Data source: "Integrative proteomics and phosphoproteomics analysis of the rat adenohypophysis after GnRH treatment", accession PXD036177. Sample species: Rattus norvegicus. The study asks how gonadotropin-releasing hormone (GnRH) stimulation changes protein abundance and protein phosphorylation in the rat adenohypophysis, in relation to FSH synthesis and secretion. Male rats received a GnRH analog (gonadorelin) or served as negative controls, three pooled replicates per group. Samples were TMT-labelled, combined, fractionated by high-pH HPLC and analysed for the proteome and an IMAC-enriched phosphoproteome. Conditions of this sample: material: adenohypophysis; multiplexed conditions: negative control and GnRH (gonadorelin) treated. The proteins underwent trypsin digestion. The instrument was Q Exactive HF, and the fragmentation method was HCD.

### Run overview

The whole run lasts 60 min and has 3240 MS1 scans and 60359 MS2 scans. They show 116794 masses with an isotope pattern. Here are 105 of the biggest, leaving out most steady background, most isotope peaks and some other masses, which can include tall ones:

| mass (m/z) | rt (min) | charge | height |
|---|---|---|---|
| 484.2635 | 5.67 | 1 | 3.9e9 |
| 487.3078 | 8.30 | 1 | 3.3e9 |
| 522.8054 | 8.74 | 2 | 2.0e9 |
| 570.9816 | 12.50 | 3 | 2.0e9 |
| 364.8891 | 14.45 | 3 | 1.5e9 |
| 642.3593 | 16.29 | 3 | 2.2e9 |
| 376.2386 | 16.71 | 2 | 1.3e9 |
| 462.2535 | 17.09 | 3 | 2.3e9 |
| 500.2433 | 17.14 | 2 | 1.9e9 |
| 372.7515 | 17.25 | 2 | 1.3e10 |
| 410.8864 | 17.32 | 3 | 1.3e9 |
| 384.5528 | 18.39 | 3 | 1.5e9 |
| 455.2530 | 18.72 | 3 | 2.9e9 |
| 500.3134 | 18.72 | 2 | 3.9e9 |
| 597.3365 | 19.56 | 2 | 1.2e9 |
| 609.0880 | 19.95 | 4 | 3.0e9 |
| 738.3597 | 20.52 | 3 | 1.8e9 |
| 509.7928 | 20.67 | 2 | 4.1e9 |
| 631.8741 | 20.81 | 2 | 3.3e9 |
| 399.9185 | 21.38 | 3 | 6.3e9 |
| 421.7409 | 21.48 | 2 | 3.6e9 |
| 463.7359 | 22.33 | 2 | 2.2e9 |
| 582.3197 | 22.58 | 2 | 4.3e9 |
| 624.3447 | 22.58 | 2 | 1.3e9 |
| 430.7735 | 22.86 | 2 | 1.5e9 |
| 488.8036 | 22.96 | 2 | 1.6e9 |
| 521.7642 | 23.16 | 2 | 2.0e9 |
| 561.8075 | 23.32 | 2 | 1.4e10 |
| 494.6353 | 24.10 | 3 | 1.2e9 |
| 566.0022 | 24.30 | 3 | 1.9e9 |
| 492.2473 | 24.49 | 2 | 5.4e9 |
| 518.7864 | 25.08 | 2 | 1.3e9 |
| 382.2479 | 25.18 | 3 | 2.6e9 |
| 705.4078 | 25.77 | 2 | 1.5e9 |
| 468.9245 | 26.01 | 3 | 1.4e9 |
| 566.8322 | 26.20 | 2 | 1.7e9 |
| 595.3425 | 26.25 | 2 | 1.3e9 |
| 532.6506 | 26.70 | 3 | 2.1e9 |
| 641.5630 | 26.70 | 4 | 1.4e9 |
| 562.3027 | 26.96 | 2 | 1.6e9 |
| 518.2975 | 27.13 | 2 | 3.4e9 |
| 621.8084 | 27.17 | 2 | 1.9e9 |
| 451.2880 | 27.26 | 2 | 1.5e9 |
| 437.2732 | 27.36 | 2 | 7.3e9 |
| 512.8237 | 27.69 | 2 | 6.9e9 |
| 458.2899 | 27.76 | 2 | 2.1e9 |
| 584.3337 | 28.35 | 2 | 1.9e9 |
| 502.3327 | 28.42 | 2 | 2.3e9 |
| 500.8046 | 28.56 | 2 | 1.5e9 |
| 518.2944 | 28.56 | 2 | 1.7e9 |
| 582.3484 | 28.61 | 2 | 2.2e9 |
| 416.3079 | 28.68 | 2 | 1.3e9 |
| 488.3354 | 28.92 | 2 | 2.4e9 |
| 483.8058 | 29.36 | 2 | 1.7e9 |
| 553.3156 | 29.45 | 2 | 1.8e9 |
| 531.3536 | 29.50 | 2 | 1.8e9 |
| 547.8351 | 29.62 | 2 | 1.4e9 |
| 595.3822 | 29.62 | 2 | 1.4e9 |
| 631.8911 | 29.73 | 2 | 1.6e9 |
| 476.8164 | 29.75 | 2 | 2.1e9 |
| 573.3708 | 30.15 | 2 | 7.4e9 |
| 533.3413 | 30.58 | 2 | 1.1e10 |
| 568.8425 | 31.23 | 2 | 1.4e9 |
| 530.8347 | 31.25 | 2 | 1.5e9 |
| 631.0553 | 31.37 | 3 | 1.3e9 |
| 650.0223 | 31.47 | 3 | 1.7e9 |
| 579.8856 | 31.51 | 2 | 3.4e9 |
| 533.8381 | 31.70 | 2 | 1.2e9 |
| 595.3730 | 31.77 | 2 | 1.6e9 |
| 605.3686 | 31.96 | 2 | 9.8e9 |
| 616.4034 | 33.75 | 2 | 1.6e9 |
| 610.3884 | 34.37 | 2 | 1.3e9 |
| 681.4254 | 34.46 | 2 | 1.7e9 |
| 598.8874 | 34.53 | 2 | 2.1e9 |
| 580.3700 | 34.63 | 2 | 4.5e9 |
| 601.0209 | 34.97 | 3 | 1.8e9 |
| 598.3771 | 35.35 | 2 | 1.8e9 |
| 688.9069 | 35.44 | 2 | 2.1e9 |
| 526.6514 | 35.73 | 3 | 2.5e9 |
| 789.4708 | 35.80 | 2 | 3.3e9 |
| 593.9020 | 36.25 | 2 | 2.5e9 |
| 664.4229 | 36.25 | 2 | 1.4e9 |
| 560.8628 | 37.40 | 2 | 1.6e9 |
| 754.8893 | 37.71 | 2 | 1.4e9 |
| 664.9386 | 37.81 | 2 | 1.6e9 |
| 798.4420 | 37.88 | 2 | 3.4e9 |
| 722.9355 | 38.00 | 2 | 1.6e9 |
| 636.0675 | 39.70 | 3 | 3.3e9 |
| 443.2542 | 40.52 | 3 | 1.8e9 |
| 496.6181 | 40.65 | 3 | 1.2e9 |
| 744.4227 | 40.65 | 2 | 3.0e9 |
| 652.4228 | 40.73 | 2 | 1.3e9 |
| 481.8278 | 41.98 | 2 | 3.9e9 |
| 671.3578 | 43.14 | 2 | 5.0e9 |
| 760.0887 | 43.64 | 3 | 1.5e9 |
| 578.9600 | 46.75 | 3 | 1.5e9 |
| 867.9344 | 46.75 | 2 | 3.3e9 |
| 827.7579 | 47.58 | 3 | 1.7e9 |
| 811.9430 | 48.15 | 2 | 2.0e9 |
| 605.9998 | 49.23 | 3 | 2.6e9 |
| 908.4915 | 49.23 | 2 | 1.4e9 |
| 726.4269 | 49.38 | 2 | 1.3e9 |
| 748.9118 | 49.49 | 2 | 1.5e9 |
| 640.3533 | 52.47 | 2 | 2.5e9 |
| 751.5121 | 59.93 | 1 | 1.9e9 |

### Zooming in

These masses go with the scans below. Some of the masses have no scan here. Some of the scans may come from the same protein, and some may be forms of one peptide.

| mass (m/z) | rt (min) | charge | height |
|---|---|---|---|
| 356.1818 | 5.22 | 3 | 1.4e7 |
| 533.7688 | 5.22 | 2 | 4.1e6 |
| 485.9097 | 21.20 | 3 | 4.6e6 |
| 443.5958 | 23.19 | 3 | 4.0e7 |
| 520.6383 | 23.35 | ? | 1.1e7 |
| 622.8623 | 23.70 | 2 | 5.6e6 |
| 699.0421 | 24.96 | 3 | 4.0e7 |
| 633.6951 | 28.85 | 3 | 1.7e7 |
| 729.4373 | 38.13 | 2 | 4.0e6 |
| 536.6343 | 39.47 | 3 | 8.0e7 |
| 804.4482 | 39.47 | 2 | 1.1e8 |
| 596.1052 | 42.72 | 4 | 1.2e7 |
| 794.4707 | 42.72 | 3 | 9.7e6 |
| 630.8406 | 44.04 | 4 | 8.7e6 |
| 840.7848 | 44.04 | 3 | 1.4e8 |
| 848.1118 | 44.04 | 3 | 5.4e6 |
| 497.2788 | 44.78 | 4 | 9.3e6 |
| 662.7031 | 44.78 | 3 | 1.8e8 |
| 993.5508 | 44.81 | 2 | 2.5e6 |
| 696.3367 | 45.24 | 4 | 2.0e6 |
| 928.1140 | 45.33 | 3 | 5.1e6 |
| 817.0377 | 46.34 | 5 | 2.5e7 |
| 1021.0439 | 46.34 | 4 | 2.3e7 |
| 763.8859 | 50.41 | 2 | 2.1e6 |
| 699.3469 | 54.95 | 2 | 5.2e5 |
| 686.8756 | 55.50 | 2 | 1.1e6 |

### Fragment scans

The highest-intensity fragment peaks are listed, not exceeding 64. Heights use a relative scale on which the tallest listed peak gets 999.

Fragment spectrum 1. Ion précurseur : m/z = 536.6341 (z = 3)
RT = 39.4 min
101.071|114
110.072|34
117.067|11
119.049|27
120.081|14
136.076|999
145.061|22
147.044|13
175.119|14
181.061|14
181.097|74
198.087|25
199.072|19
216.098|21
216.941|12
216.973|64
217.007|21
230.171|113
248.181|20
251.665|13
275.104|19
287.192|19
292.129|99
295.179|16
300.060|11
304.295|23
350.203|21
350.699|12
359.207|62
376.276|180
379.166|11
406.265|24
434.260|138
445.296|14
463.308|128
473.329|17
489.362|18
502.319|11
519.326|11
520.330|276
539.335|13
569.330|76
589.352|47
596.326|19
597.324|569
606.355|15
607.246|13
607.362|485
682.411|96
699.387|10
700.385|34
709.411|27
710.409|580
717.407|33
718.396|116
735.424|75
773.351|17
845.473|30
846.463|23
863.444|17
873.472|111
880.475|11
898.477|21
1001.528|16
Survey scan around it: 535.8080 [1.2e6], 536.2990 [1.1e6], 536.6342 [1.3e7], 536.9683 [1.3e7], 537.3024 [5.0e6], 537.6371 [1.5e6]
Interpretation: (+229.16)-GFYIYQSGSK(+229.16)
P(correct): 0.99
Next best: n/a
Fragment annotation:
136.076  Imm-Y
710.409  b4
597.324  b3
607.362  y4
520.330  y3
376.276  y1
434.260  b2
463.308  y2
718.396  y5-NH3
101.071  Imm-Q
230.171  tag ion
873.472  b5
292.129  YQ internal
682.411  a4
569.330  a3
735.424  y5
359.207  y5-H2O++
589.352  y4-H2O
717.407  y5-H2O
845.473  a5
198.087  QS-H2O internal
406.265  a2
145.061  SG internal
216.098  QS internal
898.477  y6
287.192  b1
1001.528  b6
295.179  y4-H2O++
120.081  Imm-F
445.296  y2-H2O
251.665  y3-H2O++
880.475  y6-H2O
502.319  y3-H2O
117.067  SG-CO internal

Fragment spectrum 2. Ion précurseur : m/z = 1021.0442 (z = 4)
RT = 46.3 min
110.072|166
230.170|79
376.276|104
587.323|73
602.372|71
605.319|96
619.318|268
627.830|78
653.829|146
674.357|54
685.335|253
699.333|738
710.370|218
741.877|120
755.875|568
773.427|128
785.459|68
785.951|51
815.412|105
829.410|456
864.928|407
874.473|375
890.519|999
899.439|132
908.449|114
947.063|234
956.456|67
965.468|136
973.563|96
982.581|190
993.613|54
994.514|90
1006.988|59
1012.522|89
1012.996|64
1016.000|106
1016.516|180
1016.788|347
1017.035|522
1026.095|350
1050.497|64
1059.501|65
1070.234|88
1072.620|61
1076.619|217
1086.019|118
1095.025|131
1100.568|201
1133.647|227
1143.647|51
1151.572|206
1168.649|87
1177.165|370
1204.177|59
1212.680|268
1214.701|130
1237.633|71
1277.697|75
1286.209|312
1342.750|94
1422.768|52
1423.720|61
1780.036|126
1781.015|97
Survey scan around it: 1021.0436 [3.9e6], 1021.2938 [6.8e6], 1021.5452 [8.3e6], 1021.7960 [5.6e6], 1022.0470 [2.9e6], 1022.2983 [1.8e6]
Interpretation: (+229.16)-EVESVTPEHC(+57.02)IFASNTSALPINQIAAVSQRPEK(+229.16)
P(correct): 0.98
Next best: n/a
Fragment annotation:
890.519  y14++
699.333  b10++
755.875  b11++
1017.035  precursor-NH3++++ M+1
829.410  b12++
864.928  b13++
874.473  b6
1177.165  y20++
1026.095  y17++
1016.788  precursor-NH3++++
1286.209  y22++
1212.680  y21++
619.318  b9++
947.063  y15++
1133.647  y19++
1076.619  y18++
1151.572  b19++
1100.568  b8
982.581  y16++
110.072  Imm-H
965.468  b15++
899.439  b14-H2O++
1095.025  b18++
1214.701  y9
773.427  b5
1780.036  y14
1086.019  b18-H2O++
908.449  b14++
1016.000  b16++
376.276  y1
973.563  y6
1342.750  y23++
1168.649  y20-NH3++
230.170  tag ion
1277.697  y22-NH3++
587.323  b3
1237.633  b9
602.372  y3
785.459  y12++
956.456  b15-H2O++
1059.501  b17++
1050.497  b17-H2O++
1006.988  b16-H2O++
674.357  b4
1422.768  y24++

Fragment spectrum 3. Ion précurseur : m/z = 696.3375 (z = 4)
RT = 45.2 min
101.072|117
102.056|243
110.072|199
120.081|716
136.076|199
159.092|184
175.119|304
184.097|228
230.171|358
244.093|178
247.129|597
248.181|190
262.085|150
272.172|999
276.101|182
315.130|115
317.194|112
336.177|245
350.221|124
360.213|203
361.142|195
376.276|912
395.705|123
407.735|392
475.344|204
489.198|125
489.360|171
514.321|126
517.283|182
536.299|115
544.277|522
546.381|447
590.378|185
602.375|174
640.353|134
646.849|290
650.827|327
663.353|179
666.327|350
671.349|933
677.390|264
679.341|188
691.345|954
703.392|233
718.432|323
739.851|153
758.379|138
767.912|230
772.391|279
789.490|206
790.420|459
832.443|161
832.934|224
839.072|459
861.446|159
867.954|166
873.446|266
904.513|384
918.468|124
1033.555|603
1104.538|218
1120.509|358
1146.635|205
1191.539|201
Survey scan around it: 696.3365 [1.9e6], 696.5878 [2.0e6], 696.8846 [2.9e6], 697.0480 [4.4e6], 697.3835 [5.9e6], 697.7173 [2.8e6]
Interpretation: (+229.16)-PGC(+57.02)FVAGADINM(+15.99)LASC(+57.02)TTPQEAAR
P(correct): 0.99
Next best: n/a
Fragment annotation:
691.345  b4
671.349  y6
120.081  Imm-F
544.277  b3
790.420  b5
1120.509  y10
230.171  tag ion
175.119  y1
772.391  y7
873.446  y8
336.177  y6++
102.056  Imm-E
1104.538  b9
1191.539  y11
663.353  a4
244.093  GAD internal
861.446  b6
918.468  b7
101.072  Imm-Q
315.130  AGAD internal
317.194  y3

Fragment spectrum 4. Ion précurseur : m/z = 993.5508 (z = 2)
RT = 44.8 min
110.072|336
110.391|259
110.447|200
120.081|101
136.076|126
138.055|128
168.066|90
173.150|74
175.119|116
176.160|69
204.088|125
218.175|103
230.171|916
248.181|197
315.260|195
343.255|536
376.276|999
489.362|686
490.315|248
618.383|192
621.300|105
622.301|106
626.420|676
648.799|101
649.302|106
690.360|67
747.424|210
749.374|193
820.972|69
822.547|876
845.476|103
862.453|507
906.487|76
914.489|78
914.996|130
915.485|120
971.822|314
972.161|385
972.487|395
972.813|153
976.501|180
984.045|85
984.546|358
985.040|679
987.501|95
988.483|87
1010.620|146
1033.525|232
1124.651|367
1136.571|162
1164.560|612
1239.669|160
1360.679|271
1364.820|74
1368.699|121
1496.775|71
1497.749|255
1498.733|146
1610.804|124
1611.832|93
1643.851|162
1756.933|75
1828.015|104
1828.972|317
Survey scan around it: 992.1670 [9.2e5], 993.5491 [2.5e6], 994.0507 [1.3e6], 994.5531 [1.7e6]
Interpretation: (+229.16)-LFQEDNGMPVHLK(+229.16)
P(correct): 0.99
Next best: n/a
Fragment annotation:
376.276  y1
230.171  tag ion
822.547  y5
489.362  y2
985.040  precursor-NH3++
626.420  y3
1164.560  b8
343.255  b1
862.453  b5
1124.651  y8
984.546  precursor-H2O++
110.072  Imm-H
1360.679  b10
1497.749  b11
490.315  b2
1033.525  b7
747.424  b4
315.260  a1
749.374  b11++
618.383  b3
976.501  b6
1643.851  y12
1136.571  a8
1239.669  y9
1010.620  y7
1610.804  b12
1368.699  y10
120.081  Imm-F
1496.775  y11

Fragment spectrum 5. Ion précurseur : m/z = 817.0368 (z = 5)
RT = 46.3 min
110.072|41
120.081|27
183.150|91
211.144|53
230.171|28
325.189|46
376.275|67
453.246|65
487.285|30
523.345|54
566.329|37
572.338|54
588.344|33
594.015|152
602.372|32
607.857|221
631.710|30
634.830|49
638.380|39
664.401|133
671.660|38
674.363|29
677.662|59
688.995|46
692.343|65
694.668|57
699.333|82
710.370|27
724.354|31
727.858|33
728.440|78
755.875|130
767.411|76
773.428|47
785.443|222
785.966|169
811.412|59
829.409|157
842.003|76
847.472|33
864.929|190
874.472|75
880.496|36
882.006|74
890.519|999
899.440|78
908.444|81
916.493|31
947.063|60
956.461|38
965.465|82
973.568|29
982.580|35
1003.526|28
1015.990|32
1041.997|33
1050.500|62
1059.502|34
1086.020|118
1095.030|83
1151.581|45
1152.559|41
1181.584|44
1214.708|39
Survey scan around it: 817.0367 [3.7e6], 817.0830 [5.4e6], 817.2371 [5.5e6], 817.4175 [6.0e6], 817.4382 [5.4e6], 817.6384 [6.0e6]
Same neutral mass as scan 2, at another charge and at about the same time. The peaks in common include scan 2's y1, y3, y6, y9, y12++, y14++, y15++ and y16++.
Interpretation: (+229.16)-EVESVTPEHC(+57.02)IFASNTSALPINQIAAVSQRPEK(+229.16)
P(correct): 0.99
Next best: n/a
Fragment annotation:
890.519  y14++
785.443  y12++
607.857  y9++
864.929  b13++
829.409  b12++
594.015  y14+++
664.401  y10++
755.875  b11++
1086.020  b18-H2O++
183.150  LP-CO internal
1095.030  b18++
699.333  b10++
965.465  b15++
908.444  b14++
899.440  b14-H2O++
874.472  b6
882.006  y14-NH3++
376.275  y1
453.246  PINQ internal
1050.500  b17-H2O++
947.063  y15++
572.338  y8++
211.144  LP internal
773.428  b5
325.189  PIN internal
110.072  Imm-H
1214.708  y9
956.461  b15-H2O++
566.329  PINQI internal
982.580  y16++
1059.502  b17++
1015.990  b16++
602.372  y3
631.710  y15+++
487.285  y6++
674.363  b4
973.568  y6
230.171  tag ion
120.081  Imm-F

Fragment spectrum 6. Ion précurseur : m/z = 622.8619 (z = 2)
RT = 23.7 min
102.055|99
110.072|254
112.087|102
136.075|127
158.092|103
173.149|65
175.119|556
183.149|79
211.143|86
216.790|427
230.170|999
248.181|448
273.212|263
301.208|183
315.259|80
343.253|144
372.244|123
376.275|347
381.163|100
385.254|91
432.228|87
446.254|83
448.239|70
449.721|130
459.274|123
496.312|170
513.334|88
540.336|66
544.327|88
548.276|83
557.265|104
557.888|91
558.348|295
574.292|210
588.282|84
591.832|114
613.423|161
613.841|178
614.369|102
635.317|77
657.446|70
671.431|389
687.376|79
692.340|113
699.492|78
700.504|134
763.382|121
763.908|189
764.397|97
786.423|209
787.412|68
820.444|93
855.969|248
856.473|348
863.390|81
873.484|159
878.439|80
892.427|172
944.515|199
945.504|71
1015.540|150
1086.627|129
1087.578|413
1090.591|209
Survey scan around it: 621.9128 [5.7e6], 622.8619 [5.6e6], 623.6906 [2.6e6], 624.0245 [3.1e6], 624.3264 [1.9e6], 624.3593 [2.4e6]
Interpretation: (+229.16)-AASVIPGSASR
P(correct): 0.99
Next best: n/a
Fragment annotation:
230.170  tag ion
175.119  y1
671.431  b5
558.348  b4
273.212  a1
574.292  y6
944.515  y10
301.208  b1
873.484  y9
372.244  b2
459.274  b3
557.265  y6-NH3
158.092  y1-NH3
112.087  Imm-R-NH3
687.376  y7
540.336  b4-H2O

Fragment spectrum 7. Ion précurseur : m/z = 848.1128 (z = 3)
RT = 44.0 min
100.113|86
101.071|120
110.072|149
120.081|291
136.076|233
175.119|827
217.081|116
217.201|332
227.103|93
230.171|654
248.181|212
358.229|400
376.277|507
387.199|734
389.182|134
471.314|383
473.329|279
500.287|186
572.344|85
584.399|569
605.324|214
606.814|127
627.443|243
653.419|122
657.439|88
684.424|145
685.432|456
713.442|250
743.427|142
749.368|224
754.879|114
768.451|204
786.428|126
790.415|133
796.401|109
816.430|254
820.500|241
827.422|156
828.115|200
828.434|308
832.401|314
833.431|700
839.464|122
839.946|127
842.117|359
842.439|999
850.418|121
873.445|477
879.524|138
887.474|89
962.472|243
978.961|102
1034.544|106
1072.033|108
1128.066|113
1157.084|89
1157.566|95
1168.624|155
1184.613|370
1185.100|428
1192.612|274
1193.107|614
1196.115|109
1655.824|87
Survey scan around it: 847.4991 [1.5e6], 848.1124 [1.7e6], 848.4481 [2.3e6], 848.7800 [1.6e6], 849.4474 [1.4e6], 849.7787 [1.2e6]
Interpretation: unidentified

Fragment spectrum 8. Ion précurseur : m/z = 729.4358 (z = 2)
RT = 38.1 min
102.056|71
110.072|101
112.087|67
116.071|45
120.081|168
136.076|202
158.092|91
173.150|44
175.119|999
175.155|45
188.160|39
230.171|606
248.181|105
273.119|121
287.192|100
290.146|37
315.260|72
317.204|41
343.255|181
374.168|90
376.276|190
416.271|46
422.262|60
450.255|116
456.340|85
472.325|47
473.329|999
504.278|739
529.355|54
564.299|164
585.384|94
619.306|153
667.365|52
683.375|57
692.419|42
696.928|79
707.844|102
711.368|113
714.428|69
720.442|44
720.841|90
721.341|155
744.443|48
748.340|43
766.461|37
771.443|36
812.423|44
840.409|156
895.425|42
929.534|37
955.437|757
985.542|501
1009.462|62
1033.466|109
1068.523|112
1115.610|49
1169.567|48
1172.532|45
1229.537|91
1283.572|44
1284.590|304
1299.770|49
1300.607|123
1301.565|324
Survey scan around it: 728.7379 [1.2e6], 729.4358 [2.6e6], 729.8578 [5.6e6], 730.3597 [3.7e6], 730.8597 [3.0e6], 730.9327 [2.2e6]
Interpretation: (+229.16)-ILQ(+0.98)EGVDPK(+229.16)
P(correct): 0.99
Next best: n/a
Fragment annotation:
473.329  y2
230.171  tag ion
985.542  b7
376.276  y1
343.255  b1
585.384  b3
456.340  b2
315.260  a1
102.056  Imm-E
714.428  b4
1115.610  y8
744.443  y5
720.442  precursor-H2O++
771.443  b5

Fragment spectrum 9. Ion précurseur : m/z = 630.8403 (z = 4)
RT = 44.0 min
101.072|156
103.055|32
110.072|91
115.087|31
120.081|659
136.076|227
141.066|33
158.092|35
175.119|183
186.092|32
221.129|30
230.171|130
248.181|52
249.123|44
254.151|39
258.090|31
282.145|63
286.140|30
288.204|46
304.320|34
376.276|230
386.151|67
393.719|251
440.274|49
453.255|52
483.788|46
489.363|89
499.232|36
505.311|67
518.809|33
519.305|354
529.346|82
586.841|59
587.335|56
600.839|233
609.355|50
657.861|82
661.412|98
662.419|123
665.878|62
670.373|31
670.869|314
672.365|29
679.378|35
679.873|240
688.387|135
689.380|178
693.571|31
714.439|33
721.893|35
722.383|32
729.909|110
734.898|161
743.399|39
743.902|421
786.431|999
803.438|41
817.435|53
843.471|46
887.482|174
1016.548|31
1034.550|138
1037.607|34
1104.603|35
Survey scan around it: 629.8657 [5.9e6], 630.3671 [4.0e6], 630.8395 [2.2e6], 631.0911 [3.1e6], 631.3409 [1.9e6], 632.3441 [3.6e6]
Interpretation: (+229.16)-K(+229.16)YESAYGTQFTPC(+57.02)QLLR
P(correct): 0.99
Next best: n/a
Fragment annotation:
786.431  y6
120.081  Imm-F
743.902  b9++
519.305  b5++
670.869  b8-H2O++
393.719  y6++
679.873  b8++
600.839  b6++
136.076  Imm-Y
175.119  y1
689.380  y5
887.482  y7
734.898  b9-H2O++
101.072  Imm-Q
1034.550  y8
230.171  tag ion
529.346  y4
386.151  PC(+57.02)Q internal
817.435  b10++
440.274  b3++
288.204  y2
483.788  b4++
249.123  FT internal
499.232  PC(+57.02)QL internal
158.092  y1-NH3
1037.607  b5
258.090  PC(+57.02) internal
221.129  FT-CO internal

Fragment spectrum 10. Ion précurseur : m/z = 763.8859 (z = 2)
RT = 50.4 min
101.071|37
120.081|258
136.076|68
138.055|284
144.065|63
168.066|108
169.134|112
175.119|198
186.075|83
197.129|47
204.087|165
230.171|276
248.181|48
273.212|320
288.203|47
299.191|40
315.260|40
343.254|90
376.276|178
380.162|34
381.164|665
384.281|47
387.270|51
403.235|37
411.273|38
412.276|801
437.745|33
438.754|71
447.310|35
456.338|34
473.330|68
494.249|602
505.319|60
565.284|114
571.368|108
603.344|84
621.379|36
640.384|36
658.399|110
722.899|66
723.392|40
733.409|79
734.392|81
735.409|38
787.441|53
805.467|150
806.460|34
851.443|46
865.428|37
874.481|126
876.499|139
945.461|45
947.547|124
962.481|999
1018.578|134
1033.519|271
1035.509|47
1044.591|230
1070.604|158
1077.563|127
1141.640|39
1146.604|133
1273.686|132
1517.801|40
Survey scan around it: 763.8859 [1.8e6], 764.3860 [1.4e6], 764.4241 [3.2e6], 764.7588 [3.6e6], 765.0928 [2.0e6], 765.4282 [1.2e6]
Interpretation: (+229.16)-C(+47.98)LAPMMSEVIR
P(correct): 0.90
Next best: n/a
Fragment annotation:
962.481  y8
381.164  b1
494.249  b2
230.171  tag ion
1033.519  y9
175.119  y1
1146.604  y10
565.284  b3
603.344  y5
734.392  y6
387.270  y3
288.203  y2
945.461  y8-NH3
865.428  y7

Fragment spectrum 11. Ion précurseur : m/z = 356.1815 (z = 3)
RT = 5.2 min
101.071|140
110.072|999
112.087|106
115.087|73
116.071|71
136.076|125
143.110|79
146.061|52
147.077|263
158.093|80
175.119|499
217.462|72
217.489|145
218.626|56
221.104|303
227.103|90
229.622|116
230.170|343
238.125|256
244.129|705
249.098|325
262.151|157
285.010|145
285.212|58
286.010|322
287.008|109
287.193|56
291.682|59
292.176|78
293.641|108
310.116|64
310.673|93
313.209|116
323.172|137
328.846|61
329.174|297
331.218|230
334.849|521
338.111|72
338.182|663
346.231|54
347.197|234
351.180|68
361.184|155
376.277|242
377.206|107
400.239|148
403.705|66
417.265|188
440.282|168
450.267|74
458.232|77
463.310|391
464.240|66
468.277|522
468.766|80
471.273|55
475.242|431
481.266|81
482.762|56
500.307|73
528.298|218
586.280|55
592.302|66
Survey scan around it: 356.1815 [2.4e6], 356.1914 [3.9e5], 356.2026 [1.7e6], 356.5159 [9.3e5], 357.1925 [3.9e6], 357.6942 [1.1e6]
Interpretation: (+229.16)-M(+15.99)SAGNWR
P(correct): 0.90
Next best: n/a
Fragment annotation:
334.849  precursor-CH4SO+++
175.119  y1
475.242  y3
230.170  tag ion
238.125  y3++
528.298  b4-CH4SO
400.239  b2-CH4SO
293.641  y5-NH3++
377.206  b1
112.087  Imm-R-NH3
158.093  y1-NH3
592.302  b4
464.240  b2
586.280  y5-NH3

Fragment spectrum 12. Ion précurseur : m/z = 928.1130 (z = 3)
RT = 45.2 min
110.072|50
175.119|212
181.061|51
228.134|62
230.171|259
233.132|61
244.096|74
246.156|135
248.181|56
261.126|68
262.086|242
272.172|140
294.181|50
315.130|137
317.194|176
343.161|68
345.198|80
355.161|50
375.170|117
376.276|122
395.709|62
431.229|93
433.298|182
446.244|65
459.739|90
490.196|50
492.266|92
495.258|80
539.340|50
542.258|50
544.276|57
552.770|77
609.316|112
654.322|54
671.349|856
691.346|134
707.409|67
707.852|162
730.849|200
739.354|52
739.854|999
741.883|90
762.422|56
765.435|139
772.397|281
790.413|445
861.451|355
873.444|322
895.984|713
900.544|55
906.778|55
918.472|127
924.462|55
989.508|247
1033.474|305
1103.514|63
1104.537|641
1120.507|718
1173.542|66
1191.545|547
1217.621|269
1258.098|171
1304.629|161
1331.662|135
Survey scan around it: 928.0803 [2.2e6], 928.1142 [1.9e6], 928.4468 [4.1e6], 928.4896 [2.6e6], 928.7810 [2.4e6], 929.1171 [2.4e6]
The same neutral mass as scan 3, at another charge and at about the same time. Shared peaks include scan 3's b9, y1, y3, y6, y7, y8, y10 and y11.
Interpretation: (+229.16)-PGC(+57.02)FVAGADINM(+15.99)LASC(+57.02)TTPQEAAR
P(correct): 0.99
Next best: n/a
Fragment annotation:
671.349  y6
1120.507  y10
1104.537  b9
1191.545  y11
790.413  b5
861.451  b6
873.444  y8
1033.474  y9
772.397  y7
1217.621  b10
230.171  tag ion
989.508  b8
262.086  NM(+15.99) internal
175.119  y1
317.194  y3
1304.629  y12
315.130  AGAD internal
1331.662  b11
246.156  y2
691.346  b4
918.472  b7
375.170  INM(+15.99) internal
244.096  GAD internal
261.126  M(+15.99)L internal
343.161  DIN internal
1173.542  y11-H2O
228.134  IN internal
233.132  M(+15.99)L-CO internal
544.276  b3
762.422  a5
906.778  precursor-CH4SO+++
654.322  y6-NH3
490.196  DINM(+15.99) internal
355.161  PQE internal

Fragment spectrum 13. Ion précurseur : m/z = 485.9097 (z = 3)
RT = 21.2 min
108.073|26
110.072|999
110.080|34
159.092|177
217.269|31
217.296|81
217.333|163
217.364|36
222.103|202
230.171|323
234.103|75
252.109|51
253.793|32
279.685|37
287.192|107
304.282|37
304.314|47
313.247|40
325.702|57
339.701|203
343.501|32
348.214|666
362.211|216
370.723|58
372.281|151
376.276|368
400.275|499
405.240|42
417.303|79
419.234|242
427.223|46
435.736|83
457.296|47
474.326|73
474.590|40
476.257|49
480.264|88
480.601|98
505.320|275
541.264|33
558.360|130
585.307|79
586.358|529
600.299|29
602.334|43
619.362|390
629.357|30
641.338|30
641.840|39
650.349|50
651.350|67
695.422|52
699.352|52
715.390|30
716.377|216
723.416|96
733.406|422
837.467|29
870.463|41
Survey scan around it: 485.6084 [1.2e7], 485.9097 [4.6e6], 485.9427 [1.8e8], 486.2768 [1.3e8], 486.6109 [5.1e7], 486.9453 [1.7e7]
Interpretation: unidentified

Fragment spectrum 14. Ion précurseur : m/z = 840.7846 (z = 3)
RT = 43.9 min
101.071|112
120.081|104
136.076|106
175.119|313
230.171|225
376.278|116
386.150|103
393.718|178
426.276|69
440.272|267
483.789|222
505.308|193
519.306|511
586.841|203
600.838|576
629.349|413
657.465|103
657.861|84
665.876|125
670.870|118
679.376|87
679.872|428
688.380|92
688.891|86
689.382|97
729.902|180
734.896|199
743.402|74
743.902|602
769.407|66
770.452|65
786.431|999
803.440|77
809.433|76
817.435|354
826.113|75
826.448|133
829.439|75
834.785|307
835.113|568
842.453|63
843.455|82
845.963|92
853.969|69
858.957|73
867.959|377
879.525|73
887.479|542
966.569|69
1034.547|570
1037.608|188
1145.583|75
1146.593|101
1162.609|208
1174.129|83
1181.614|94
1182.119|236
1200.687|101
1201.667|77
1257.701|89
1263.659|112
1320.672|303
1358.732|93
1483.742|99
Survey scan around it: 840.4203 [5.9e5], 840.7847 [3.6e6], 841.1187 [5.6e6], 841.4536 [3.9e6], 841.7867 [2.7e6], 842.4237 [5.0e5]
Same neutral mass as scan 9, in a different charge state and at about the same time. Shared peaks include that scan's b9++, b10++, y1, y5, y6, y6++, y7 and y8.
Interpretation: (+229.16)-K(+229.16)YESAYGTQFTPC(+57.02)QLLR
P(correct): 0.99
Next best: n/a
Fragment annotation:
786.431  y6
743.902  b9++
600.838  b6++
1034.547  y8
835.113  precursor-NH3+++
887.479  y7
519.306  b5++
679.872  b8++
629.349  b7++
867.959  b11++
817.435  b10++
175.119  y1
834.785  precursor-H2O+++
1320.672  y11
440.272  b3++
230.171  tag ion
483.789  b4++
1162.609  y9
734.896  b9-H2O++
1037.608  b5
393.718  y6++
670.870  b8-H2O++
1263.659  y10
101.071  Imm-Q
136.076  Imm-Y
120.081  Imm-F
386.150  PC(+57.02)Q internal
1146.593  y9-NH3 M+1
1483.742  y12
689.382  y5
1358.732  b8
1257.701  b7
1145.583  y9-NH3
858.957  b11-H2O++
966.569  b4
769.407  y6-NH3

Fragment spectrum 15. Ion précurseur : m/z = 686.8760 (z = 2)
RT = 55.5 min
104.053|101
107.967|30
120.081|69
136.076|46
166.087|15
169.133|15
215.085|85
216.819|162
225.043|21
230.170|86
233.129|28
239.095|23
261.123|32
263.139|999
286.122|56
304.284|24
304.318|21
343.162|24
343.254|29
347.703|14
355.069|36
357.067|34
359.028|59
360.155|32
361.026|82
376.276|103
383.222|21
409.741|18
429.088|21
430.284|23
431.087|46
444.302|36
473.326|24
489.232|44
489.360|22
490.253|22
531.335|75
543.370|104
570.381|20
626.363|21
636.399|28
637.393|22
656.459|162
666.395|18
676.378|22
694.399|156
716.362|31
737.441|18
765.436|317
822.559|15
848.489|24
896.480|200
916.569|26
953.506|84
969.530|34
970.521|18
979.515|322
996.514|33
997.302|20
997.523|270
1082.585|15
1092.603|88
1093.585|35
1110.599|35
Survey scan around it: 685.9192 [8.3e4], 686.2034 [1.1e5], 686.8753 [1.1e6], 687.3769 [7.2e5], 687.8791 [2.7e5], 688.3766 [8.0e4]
Interpretation: (+229.16)-LTSYAMTIPF
P(correct): 0.99
Next best: n/a
Fragment annotation:
263.139  y2
979.515  b7-H2O
765.436  b5
997.523  b7
896.480  b6
694.399  b4
104.053  Imm-M
1092.603  b8-H2O
230.170  tag ion
531.335  b3
120.081  Imm-F
136.076  Imm-Y
444.302  b2
1110.599  b8
969.530  a7
343.254  b1
737.441  a5
166.087  y1

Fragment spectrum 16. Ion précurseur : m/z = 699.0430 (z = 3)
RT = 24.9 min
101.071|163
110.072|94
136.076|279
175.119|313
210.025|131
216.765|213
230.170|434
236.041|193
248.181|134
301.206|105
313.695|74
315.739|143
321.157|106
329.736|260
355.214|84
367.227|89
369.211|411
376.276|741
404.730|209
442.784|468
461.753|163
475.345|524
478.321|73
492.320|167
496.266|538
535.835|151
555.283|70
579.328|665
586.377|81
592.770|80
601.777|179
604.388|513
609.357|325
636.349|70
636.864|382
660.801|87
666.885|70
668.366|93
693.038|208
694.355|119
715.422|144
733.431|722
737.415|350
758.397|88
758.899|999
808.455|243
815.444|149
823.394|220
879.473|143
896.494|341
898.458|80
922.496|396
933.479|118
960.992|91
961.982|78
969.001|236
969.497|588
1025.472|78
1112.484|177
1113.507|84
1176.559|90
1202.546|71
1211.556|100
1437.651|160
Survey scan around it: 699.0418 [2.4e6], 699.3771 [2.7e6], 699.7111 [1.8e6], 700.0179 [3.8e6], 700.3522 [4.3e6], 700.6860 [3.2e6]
Interpretation: (+229.16)-AK(+229.16)PEVSSDEDIQYR
P(correct): 0.99
Next best: n/a
Fragment annotation:
758.899  b10++
579.328  y4
442.784  b4++
230.170  tag ion
636.864  b8++
175.119  y1
136.076  Imm-Y
329.736  b2++
823.394  y6
693.038  precursor-H2O+++
1112.484  y9
492.320  b5++
101.071  Imm-Q
1437.651  y12
535.835  b6++
815.444  b11++
879.473  b12++
694.355  y5
321.157  y2-NH3
301.206  b1
1211.556  y10

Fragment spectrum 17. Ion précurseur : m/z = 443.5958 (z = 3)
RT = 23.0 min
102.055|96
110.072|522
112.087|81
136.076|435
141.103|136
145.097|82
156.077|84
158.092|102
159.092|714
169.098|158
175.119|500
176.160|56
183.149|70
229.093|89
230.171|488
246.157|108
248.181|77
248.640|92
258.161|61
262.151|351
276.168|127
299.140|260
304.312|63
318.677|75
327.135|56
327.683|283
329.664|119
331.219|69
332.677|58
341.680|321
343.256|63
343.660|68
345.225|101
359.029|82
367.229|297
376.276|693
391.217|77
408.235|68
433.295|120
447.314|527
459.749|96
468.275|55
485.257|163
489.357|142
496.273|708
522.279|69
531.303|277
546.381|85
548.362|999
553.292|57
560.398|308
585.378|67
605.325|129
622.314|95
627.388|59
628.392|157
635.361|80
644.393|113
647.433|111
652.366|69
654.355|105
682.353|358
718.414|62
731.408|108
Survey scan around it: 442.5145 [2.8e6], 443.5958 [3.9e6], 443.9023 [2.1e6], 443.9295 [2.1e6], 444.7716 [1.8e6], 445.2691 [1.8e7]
Interpretation: (+229.16)-HEWVTAK(+229.16)
P(correct): 0.99
Next best: n/a
Fragment annotation:
548.362  y3
159.092  Imm-W
496.273  b2
376.276  y1
447.314  y2
110.072  Imm-H
230.171  tag ion
682.353  b3
341.680  b3++
367.229  b1
647.433  y4
654.355  a3
102.055  Imm-E
248.640  b2++
391.217  b4++
332.677  b3-H2O++
468.275  a2

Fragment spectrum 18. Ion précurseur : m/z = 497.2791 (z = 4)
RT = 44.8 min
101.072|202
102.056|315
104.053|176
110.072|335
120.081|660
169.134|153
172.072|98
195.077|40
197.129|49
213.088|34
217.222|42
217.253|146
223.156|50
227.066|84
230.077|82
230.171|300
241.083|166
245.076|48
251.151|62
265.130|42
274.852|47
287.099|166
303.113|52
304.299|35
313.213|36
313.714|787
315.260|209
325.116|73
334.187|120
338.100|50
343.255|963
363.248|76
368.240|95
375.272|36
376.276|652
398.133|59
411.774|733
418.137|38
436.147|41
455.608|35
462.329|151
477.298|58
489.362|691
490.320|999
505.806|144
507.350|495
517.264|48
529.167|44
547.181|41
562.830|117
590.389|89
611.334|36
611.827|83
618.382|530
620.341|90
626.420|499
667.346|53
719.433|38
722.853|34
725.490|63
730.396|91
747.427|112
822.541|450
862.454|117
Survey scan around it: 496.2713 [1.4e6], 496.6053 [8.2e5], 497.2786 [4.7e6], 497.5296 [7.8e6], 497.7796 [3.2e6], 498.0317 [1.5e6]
The same neutral mass as scan 4, at another charge and at about the same time. Recurring here: that scan's b2, b3, b4, b5, y1, y2, y3 and y5.
Interpretation: (+229.16)-LFQEDNGMPVHLK(+229.16)
P(correct): 0.99
Next best: n/a
Fragment annotation:
490.320  b2
343.255  b1
313.714  y3++
411.774  y5++
489.362  y2
120.081  Imm-F
376.276  y1
618.382  b3
626.420  y3
822.541  y5
110.072  Imm-H
102.056  Imm-E
230.171  tag ion
315.260  a1
101.072  Imm-Q
104.053  Imm-M
287.099  DNG internal
169.134  PV-CO internal
462.329  a2
505.806  y7++
334.187  PVH internal
862.454  b5
562.830  y8++
747.427  b4
172.072  NG internal
730.396  b4-NH3
620.341  y9++
590.389  a3
227.066  ED-H2O internal
611.827  y9-NH3++
230.077  DN internal
363.248  y4++
725.490  y4
251.151  HL internal
477.298  y6++
303.113  NGM internal
223.156  HL-CO internal
197.129  PV internal
245.076  ED internal
274.852  y5+++
719.433  a4
418.137  DNGM internal
611.334  y9-H2O++

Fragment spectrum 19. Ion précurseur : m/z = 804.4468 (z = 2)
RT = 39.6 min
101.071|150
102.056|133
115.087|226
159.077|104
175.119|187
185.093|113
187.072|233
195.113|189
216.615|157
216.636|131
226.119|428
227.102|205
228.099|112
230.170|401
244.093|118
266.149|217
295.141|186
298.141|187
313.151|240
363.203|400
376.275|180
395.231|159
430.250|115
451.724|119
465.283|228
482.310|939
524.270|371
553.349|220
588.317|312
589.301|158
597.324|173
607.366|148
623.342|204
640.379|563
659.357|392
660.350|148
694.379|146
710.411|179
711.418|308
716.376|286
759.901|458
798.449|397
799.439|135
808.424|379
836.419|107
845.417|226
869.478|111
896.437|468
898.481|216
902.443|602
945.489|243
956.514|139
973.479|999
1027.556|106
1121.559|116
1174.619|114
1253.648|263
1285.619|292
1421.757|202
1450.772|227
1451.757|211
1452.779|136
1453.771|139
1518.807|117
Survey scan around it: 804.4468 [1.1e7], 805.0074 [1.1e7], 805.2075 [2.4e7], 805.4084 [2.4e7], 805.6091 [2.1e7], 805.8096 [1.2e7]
The same neutral mass as scan 1, at another charge and at about the same time. The peaks in common include scan 1's b3, b4, y1, y4 and y6.
Interpretation: (+229.16)-GFYIYQSGSK(+229.16)
P(correct): 0.90
Next best: n/a
Fragment annotation:
230.170  tag ion
898.481  y6
376.275  y1
710.411  b4
597.324  b3
101.071  Imm-Q
607.366  y4
1174.619  y8
Likely also present: (+229.16)-AETGAGEGAPSQPPTVEVASDPQPPPAPEASASASAPPLR [z=5] - y1 175.119, b2 430.250, y4 482.310, y5 553.349, b4 588.317, y6 640.379, b5 659.357, y7 711.418, b6 716.376, y8 798.449, b7 845.417, y9 869.478, b8 902.443, y10 956.514, b9 973.479, y11 1027.556, y13 1253.648, b12 1285.619

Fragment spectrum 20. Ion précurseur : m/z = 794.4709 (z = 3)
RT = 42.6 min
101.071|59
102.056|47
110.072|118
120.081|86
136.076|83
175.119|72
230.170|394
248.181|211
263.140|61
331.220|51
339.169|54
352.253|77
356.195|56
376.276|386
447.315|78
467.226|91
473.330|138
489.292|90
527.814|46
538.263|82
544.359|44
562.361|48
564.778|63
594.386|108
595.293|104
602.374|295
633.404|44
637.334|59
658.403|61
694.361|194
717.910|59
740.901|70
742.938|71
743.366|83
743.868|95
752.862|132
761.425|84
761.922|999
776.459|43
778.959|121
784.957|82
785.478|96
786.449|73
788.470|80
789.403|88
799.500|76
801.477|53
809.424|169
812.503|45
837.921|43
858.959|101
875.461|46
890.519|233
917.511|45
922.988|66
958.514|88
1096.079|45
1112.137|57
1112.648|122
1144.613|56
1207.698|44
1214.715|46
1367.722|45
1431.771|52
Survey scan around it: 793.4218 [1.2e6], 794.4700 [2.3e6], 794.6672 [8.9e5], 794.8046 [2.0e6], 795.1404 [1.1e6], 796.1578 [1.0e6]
Interpretation: (+229.16)-TSALPINQIAAVSQRPEK(+229.16)
P(correct): 0.85
Next best: n/a
Fragment annotation:
230.170  tag ion
376.276  y1
602.374  b4
890.519  b15++
489.292  b3
788.470  precursor-H2O+++
101.071  Imm-Q
331.220  b1
102.056  Imm-E
527.814  y7-H2O++
1214.715  y9
812.503  b6
776.459  y12-H2O++

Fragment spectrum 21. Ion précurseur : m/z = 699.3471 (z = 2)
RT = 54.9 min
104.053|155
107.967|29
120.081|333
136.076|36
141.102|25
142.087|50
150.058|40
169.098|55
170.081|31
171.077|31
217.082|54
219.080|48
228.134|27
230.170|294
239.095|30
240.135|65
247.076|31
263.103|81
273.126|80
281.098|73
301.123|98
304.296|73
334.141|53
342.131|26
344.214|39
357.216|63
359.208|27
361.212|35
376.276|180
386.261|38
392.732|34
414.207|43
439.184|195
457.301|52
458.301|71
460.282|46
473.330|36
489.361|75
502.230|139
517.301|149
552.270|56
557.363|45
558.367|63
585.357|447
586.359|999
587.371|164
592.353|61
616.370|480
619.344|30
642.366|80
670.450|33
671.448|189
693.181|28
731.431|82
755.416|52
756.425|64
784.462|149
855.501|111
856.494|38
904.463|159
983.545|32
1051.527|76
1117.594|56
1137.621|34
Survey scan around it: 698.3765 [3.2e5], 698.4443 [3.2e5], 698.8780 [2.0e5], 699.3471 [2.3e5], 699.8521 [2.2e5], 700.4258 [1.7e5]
Interpretation: (+229.16)-MVGVPAAFDMM
P(correct): 0.99
Next best: n/a
Fragment annotation:
616.370  b4
120.081  Imm-F
230.170  tag ion
104.053  Imm-M
517.301  b3
784.462  b6
502.230  PAAFD internal
855.501  b7
281.098  y2
240.135  PAA internal
1117.594  b9
334.141  AFD internal
460.282  b2
150.058  y1
361.212  b1

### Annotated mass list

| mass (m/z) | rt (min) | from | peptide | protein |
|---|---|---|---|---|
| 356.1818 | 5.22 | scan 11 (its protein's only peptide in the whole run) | (+229.16)-M(+15.99)SAGNWR | Similar to tumor necrosis factor receptor superfamily, member 18, isoform CRA_c (A6IUV4) (rests on one peptide) |
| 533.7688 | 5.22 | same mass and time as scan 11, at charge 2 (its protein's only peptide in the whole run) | (+229.16)-M(+15.99)SAGNWR | Similar to tumor necrosis factor receptor superfamily, member 18, isoform CRA_c (A6IUV4) (rests on one peptide) |
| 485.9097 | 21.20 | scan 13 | no label | - |
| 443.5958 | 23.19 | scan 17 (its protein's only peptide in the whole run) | (+229.16)-HEWVTAK(+229.16) | Gcsh (rests on one peptide) |
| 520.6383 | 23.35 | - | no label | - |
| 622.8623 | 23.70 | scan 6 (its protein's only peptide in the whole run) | (+229.16)-AASVIPGSASR | Camkk1 (rests on one peptide) |
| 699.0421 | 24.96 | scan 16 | (+229.16)-AK(+229.16)PEVSSDEDIQYR | Hadha |
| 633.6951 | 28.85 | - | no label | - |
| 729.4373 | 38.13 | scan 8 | (+229.16)-ILQ(+0.98)EGVDPK(+229.16) | Hadha |
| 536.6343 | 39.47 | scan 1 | (+229.16)-GFYIYQSGSK(+229.16) | Hadha |
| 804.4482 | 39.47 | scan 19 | (+229.16)-GFYIYQSGSK(+229.16) | Hadha |
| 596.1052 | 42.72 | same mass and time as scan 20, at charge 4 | (+229.16)-TSALPINQIAAVSQRPEK(+229.16) | Hadha |
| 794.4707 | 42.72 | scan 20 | (+229.16)-TSALPINQIAAVSQRPEK(+229.16) | Hadha |
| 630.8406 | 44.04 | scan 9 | (+229.16)-K(+229.16)YESAYGTQFTPC(+57.02)QLLR | Hadha |
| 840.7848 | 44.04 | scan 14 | (+229.16)-K(+229.16)YESAYGTQFTPC(+57.02)QLLR | Hadha |
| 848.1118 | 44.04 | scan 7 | no label | - |
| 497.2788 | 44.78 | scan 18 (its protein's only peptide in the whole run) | (+229.16)-LFQEDNGMPVHLK(+229.16) | Cox7a2 (rests on one peptide) |
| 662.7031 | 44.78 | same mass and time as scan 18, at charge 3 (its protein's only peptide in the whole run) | (+229.16)-LFQEDNGMPVHLK(+229.16) | Cox7a2 (rests on one peptide) |
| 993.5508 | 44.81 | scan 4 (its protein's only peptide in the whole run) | (+229.16)-LFQEDNGMPVHLK(+229.16) | Cox7a2 (rests on one peptide) |
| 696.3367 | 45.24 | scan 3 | (+229.16)-PGC(+57.02)FVAGADINM(+15.99)LASC(+57.02)TTPQEAAR | Hadha |
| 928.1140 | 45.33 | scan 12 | (+229.16)-PGC(+57.02)FVAGADINM(+15.99)LASC(+57.02)TTPQEAAR | Hadha |
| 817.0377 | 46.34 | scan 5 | (+229.16)-EVESVTPEHC(+57.02)IFASNTSALPINQIAAVSQRPEK(+229.16) | Hadha |
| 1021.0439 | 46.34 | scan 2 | (+229.16)-EVESVTPEHC(+57.02)IFASNTSALPINQIAAVSQRPEK(+229.16) | Hadha |
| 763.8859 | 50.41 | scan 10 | (+229.16)-C(+47.98)LAPMMSEVIR | Hadha |
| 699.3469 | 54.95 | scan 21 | (+229.16)-MVGVPAAFDMM | Hadha |
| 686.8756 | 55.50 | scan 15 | (+229.16)-LTSYAMTIPF | Hadha |

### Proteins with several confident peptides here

- Scans 1, 2, 3, 5, 8, 9, 10, 12, 14, 15, 16, 19, 20 and 21: 10 peptides of Trifunctional enzyme subunit alpha, mitochondrial (Hadha, Q64428). These scans cover residues 95-118, 191-201, 268-277, 461-493, 550-569, 635-644, 663-676 and 735-751 of its 763 residues.